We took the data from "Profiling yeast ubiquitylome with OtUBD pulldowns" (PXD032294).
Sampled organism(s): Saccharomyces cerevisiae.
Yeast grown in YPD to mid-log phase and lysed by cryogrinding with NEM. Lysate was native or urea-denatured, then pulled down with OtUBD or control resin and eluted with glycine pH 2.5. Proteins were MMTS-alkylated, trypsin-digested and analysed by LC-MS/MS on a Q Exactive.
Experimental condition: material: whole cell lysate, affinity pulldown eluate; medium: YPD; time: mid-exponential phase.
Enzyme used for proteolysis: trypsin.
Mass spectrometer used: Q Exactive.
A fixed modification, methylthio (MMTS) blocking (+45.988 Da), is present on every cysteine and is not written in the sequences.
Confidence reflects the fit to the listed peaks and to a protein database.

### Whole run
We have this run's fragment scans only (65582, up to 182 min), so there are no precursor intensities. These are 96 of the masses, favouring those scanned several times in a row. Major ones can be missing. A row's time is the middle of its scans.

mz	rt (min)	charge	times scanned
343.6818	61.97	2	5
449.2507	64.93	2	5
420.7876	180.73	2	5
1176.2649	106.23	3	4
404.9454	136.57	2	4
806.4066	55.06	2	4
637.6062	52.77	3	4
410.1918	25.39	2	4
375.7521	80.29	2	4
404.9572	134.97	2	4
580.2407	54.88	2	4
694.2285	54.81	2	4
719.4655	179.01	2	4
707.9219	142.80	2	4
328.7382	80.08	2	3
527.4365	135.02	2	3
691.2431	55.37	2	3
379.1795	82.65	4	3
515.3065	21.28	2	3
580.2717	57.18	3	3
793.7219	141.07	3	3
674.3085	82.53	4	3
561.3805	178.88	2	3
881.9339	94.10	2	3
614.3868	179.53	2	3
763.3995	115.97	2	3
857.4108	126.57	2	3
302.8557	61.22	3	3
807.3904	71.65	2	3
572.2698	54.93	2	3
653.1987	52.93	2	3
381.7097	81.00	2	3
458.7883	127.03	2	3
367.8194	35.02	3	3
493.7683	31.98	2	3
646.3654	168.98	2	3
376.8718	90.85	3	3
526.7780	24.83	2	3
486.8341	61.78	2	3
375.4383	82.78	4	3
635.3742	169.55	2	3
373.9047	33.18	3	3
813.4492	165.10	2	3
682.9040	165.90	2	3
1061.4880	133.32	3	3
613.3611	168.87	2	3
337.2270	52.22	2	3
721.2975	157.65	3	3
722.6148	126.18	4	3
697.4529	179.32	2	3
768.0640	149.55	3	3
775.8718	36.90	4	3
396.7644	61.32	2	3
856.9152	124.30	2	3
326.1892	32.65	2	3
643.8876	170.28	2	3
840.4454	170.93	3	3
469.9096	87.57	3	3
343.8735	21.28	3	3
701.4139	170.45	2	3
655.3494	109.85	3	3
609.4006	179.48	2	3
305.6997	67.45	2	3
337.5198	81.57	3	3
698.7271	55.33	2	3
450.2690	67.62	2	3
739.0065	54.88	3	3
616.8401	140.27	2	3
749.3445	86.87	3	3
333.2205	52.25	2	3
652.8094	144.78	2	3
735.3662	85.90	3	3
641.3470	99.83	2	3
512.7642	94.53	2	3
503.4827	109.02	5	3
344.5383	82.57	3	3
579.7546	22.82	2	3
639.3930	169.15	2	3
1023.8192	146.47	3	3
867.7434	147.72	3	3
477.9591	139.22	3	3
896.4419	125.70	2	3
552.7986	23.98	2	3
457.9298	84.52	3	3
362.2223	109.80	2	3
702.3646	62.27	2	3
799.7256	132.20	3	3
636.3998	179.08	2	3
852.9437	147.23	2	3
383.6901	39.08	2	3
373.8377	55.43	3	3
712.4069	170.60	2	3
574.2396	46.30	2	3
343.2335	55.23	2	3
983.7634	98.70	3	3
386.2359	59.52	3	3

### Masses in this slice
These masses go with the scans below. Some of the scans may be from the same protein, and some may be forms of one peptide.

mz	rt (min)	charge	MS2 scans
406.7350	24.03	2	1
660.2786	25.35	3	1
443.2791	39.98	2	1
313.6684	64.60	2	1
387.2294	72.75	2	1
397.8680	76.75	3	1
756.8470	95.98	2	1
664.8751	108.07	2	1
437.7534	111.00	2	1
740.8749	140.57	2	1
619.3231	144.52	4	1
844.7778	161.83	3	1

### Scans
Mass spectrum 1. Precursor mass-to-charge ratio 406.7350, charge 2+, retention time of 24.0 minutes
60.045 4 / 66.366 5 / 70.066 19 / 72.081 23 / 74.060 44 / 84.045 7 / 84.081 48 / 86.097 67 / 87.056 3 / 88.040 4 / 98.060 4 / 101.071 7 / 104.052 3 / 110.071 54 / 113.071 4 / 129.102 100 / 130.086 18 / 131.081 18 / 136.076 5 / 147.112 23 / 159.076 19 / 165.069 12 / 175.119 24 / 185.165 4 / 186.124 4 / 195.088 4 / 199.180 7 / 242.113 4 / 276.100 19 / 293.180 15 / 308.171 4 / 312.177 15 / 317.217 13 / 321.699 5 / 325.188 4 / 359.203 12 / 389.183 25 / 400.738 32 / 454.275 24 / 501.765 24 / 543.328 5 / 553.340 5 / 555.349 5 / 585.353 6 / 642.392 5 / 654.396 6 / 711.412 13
Possible peptides:
1. TGTVHGLK, 0.99
From: Phosphoribosylaminoimidazole-succinocarboxamide synthase (ADE1, P27616)
Ions assigned:
y1	147.112
y3	317.217
y4	454.275
y5	553.340
y6	654.396
y7	711.412
b2	159.076
y1-H2O	129.102
y1-NH3	130.086
b3-H2O	242.113
a1	74.060
a2	131.081
int. HG	195.088
int. HGL	308.171
immonium V	72.081
immonium K-NH3	84.081
immonium L/I	86.097
immonium H	110.071

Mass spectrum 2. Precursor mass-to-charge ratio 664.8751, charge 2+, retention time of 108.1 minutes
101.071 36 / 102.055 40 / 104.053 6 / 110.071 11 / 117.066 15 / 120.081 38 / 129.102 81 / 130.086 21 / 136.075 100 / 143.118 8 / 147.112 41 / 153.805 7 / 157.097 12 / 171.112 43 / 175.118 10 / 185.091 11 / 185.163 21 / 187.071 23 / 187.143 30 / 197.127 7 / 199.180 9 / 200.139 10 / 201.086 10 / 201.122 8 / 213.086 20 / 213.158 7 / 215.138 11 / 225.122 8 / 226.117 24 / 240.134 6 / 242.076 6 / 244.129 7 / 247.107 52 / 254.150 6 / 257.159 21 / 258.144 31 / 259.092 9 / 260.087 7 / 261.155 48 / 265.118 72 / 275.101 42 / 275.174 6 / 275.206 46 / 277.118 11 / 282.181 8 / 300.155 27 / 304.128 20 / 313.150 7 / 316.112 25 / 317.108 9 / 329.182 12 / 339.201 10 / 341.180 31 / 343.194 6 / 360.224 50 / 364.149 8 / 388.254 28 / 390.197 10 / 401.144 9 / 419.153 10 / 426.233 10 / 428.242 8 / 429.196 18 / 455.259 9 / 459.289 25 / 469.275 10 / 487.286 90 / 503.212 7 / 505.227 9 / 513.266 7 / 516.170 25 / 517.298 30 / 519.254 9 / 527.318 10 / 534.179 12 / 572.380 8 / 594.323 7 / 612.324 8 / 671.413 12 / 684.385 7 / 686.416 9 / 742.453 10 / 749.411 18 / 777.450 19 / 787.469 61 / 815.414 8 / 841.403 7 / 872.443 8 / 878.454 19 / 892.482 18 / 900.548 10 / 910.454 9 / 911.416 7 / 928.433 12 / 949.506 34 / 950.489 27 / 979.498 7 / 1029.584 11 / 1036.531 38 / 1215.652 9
Possible peptides:
1. LGEEITNLVVNK, 0.99
From: NADPH-dependent diflavin oxidoreductase 1 (TAH18, Q12181)
Ions assigned:
y1	147.112
y2	261.155
y3	360.224
y4	459.289
y5	572.380
y6	686.416
y7	787.469
y8	900.548
y9	1029.584
y11	1215.652
b2	171.112
b3	300.155
b4	429.196
y1-H2O	129.102
y1-NH3	130.086
y2-NH3	244.129
y3-NH3	343.194
a2	143.118
int. GEE	316.112
int. ITN	329.182
immonium E	102.055

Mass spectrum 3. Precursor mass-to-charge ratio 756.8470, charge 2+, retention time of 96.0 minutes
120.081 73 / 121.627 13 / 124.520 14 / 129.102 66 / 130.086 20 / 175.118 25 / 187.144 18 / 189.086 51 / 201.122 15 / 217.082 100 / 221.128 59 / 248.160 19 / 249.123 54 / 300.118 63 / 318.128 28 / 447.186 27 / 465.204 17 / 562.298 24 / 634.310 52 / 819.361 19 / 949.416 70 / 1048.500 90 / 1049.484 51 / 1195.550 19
Possible peptides:
1. SETFVEEEWQTK, 0.99
From: Glucan endo-1,3-beta-D-glucosidase 1 (DSE4, P53753)
Ions assigned:
y2	248.160
y4	562.298
y7	949.416
y8	1048.500
y9	1195.550
b2	217.082
b3	318.128
b4	465.204
y1-H2O	129.102
y1-NH3	130.086
b3-H2O	300.118
b4-H2O	447.186
a2	189.086
int. TF-CO	221.128
int. TF	249.123
immonium F	120.081

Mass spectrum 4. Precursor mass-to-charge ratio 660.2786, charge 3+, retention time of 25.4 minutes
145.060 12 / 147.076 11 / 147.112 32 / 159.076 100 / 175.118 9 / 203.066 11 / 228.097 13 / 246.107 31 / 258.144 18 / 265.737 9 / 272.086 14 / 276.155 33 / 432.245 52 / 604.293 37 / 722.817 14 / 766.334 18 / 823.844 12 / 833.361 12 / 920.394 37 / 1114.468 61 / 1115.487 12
Possible peptides:
1. TGSSDSSGSVGHSNDGDGVEK, 0.99
From: Postreplication repair E3 ubiquitin-protein ligase RAD18 (RAD18, P10862)
Ions assigned:
y1	147.112
y2	276.155
y4	432.245
y6	604.293
y8	833.361
y9	920.394
y11	1114.468
y15++	722.817
y16++	766.334
y17++	823.844
b2	159.076
b3	246.107
y2-H2O	258.144
b3-H2O	228.097
int. GS	145.060
int. SD	203.066

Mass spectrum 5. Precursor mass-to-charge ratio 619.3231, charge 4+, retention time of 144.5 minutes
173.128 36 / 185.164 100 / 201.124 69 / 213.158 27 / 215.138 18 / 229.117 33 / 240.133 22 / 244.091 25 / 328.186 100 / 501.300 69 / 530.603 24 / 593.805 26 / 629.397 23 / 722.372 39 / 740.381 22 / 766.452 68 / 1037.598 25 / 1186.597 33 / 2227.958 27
Possible peptides:
1. LVDLIGEGAYGTVCSAIHKPSGIK, 0.90
From: Mitogen-activated protein kinase KSS1 (KSS1, P14681)
Ions assigned:
y5	501.300
y6	629.397
y7	766.452
y10	1037.598
y11	1186.597
y11++	593.805
y14++	722.372
b2	213.158
b3	328.186
a2	185.164
int. TV-CO	173.128
int. TV	201.124
int. DL	229.117
int. GEG	244.091

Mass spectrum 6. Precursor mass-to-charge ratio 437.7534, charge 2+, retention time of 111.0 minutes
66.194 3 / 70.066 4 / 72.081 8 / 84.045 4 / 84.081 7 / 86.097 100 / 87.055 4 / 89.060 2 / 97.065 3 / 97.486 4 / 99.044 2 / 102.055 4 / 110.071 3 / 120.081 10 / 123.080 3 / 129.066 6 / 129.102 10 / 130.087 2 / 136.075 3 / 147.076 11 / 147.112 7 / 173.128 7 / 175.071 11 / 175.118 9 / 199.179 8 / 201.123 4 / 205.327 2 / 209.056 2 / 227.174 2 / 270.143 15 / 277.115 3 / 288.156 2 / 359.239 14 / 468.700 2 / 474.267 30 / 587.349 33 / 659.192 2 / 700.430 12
Possible peptides:
1. SSLLDALR, 0.99
From: Postreplication repair E3 ubiquitin-protein ligase RAD18 (RAD18, P10862)
Ions assigned:
y1	175.118
y3	359.239
y4	474.267
y5	587.349
y6	700.430
b2	175.071
b3	288.156
b3-H2O	270.143
a2	147.076
int. SL-CO	173.128
int. LL-CO	199.179
int. SL	201.123
int. LL	227.174
immonium L/I	86.097

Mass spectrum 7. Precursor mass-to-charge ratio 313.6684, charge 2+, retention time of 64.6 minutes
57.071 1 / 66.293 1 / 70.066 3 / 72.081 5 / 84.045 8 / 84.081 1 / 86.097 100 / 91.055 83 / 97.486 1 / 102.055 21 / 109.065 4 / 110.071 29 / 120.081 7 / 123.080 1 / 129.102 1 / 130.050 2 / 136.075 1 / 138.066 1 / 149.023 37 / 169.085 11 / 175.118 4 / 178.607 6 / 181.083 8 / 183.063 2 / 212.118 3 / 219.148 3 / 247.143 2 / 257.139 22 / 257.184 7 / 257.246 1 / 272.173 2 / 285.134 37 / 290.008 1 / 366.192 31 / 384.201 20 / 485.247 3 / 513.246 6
Possible peptides: not identified

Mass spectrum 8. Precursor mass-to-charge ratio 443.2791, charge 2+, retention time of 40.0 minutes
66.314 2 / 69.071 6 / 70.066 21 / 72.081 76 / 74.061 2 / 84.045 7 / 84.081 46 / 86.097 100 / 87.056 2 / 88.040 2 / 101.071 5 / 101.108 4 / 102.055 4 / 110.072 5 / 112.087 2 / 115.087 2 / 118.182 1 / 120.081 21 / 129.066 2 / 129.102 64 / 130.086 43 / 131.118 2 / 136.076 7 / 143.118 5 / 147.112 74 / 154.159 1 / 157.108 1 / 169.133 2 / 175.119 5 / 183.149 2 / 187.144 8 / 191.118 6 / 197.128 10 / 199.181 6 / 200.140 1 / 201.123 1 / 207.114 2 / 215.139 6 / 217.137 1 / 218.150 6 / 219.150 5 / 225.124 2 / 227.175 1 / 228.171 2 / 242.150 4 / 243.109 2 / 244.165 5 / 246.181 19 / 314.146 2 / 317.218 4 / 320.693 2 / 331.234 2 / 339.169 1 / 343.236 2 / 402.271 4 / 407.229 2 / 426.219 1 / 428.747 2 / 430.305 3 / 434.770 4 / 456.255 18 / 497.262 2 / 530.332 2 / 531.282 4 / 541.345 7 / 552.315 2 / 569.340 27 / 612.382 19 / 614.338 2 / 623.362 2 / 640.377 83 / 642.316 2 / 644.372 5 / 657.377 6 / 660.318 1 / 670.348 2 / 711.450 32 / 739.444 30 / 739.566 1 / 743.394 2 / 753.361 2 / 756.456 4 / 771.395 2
Possible peptides:
1. RVAELAVK, 0.98
From: Phosphoribosylaminoimidazole-succinocarboxamide synthase (ADE1, P27616)
Ions assigned:
y1	147.112
y2	246.181
y3	317.218
y4	430.305
b4	456.255
b5	569.340
b6	640.377
b6++	320.693
b7	739.444
y1-H2O	129.102
y1-NH3	130.086
y2-H2O	228.171
b5-NH3	552.315
a5	541.345
a6	612.382
a7	711.450
precursor-NH3++	434.770
immonium V	72.081
immonium E-H2O	84.045
immonium K-NH3	84.081
immonium L/I	86.097
immonium K	101.108
immonium E	102.055
immonium R-NH3	112.087
Probably co-isolated: ELNQALAK, 2+, precursor 443.75. Ions: y2 218.150, y3 331.234, y4 402.271, y5 530.332, y6 644.372

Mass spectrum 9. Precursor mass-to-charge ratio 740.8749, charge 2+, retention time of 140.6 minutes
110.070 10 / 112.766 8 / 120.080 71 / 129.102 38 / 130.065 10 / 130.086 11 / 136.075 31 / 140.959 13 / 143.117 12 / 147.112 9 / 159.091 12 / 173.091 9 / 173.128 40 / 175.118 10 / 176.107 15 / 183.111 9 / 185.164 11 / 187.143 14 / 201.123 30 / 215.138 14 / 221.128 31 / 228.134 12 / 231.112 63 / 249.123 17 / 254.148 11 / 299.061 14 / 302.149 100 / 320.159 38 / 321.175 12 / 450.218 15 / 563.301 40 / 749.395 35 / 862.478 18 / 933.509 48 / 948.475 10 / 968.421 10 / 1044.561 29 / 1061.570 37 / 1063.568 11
Possible peptides: unidentified

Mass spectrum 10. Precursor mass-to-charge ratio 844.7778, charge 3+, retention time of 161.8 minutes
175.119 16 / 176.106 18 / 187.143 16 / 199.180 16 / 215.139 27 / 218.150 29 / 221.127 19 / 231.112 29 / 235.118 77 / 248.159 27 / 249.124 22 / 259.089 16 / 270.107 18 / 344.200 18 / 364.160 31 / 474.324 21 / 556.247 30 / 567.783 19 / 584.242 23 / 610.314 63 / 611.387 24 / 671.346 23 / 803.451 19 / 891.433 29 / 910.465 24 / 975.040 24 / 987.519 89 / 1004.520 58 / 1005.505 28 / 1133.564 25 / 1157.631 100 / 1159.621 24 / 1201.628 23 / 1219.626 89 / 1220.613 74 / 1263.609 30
Possible peptides:
1. GYPHEPPLLEEIGINFDHIITK, 0.90
From: Protein transport protein YIP1 (YIP1, P53039)
Ions assigned:
y2	248.159
y4	474.324
y5	611.387
y8	987.519
y10	1157.631
y17++	975.040
b5	584.242
b8	891.433
b9	1004.520
b10	1133.564
a5	556.247
int. PHE	364.160
int. PHEPPL	671.346

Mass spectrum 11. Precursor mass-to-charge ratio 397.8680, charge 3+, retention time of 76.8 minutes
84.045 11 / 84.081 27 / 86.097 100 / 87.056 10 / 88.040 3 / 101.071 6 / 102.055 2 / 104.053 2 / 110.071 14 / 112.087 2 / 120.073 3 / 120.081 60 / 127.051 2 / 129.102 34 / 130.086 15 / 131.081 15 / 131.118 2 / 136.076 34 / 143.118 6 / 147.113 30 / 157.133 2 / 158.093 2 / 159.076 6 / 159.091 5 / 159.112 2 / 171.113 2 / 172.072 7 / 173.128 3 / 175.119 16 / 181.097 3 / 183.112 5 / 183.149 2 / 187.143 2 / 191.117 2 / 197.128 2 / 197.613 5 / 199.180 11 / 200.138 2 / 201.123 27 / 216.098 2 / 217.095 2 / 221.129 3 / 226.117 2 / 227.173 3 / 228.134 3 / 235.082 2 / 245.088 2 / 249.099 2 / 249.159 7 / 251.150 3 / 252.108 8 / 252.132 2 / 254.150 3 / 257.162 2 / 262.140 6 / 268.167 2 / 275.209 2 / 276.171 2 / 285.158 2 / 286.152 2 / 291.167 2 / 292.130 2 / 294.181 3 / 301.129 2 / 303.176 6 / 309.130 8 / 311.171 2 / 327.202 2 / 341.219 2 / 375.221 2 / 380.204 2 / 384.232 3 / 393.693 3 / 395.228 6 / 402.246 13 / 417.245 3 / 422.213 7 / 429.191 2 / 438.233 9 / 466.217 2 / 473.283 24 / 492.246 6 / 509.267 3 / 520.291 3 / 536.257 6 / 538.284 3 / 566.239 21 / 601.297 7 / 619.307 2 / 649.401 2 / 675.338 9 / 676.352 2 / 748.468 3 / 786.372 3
Possible peptides:
1. NHGINFNTFK, 0.99
From: Nitrogen permease regulator 2 (NPR2, P39923)
Ions assigned:
y1	147.113
y2	294.181
y3	395.228
y4	509.267
b2	252.108
b3	309.130
b4	422.213
b5	536.257
y1-H2O	129.102
y1-NH3	130.086
y2-H2O	276.171
y4-NH3	492.246
b2-NH3	235.082
a1	87.056
immonium K-NH3	84.081
immonium L/I	86.097
immonium H	110.071
immonium F	120.081

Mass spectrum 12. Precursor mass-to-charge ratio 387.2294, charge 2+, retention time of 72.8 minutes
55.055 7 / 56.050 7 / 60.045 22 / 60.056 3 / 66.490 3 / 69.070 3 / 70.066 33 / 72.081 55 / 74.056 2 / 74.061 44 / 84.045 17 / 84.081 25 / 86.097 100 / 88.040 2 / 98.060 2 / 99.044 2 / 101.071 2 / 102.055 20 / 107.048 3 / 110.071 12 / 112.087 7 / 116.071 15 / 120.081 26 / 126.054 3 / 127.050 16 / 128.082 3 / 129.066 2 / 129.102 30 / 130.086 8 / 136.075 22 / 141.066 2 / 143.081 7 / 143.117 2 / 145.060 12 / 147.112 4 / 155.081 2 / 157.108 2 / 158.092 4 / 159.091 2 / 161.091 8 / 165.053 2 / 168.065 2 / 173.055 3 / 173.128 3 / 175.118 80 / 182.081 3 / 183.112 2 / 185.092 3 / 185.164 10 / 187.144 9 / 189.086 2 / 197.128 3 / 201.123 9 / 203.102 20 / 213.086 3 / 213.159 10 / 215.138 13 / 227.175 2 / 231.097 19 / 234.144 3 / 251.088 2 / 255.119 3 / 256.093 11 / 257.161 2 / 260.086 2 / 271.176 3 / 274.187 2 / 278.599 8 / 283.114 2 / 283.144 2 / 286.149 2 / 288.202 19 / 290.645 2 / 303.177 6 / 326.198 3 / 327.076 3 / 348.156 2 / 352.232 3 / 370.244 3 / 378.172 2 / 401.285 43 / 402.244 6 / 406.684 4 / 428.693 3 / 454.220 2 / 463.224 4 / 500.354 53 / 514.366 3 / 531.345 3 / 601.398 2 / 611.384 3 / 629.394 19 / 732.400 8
Possible peptides:
1. DGSLLLR, 0.95
From: GTPase-activating protein BEM3 (BEM3, P32873)
Ions assigned:
y1	175.118
y2	288.202
y3	401.285
y4	514.366
y5	601.398
b2	173.055
b3	260.086
y1-H2O	157.108
y1-NH3	158.092
y2-NH3	271.176
a1	88.040
a2	145.060
immonium S	60.045
immonium L/I	86.097
immonium R-NH3	112.087

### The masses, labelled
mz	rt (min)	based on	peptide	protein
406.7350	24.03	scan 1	TGTVHGLK	ADE1
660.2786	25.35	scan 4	TGSSDSSGSVGHSNDGDGVEK	RAD18
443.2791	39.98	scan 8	RVAELAVK	ADE1
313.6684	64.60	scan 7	not assigned	-
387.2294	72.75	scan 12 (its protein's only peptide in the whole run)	DGSLLLR	BEM3 (rests on one peptide)
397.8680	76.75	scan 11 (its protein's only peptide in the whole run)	NHGINFNTFK	NPR2 (rests on one peptide)
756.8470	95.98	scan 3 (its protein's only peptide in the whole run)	SETFVEEEWQTK	DSE4 (rests on one peptide)
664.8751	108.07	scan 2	LGEEITNLVVNK	TAH18
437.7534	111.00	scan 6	SSLLDALR	RAD18
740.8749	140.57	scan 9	not assigned	-
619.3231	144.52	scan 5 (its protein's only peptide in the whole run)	LVDLIGEGAYGTVCSAIHKPSGIK	KSS1 (rests on one peptide)
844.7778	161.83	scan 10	GYPHEPPLLEEIGINFDHIITK	YIP1

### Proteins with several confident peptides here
- Scans 1 and 8: 2 peptides of Phosphoribosylaminoimidazole-succinocarboxamide synthase (ADE1, P27616). These scans cover residues 136-143 and 190-197 of its 306 residues.
- Scans 4 and 6: 2 peptides of Postreplication repair E3 ubiquitin-protein ligase RAD18 (RAD18, P10862). These scans cover residues 92-99 and 408-428 of its 487 residues.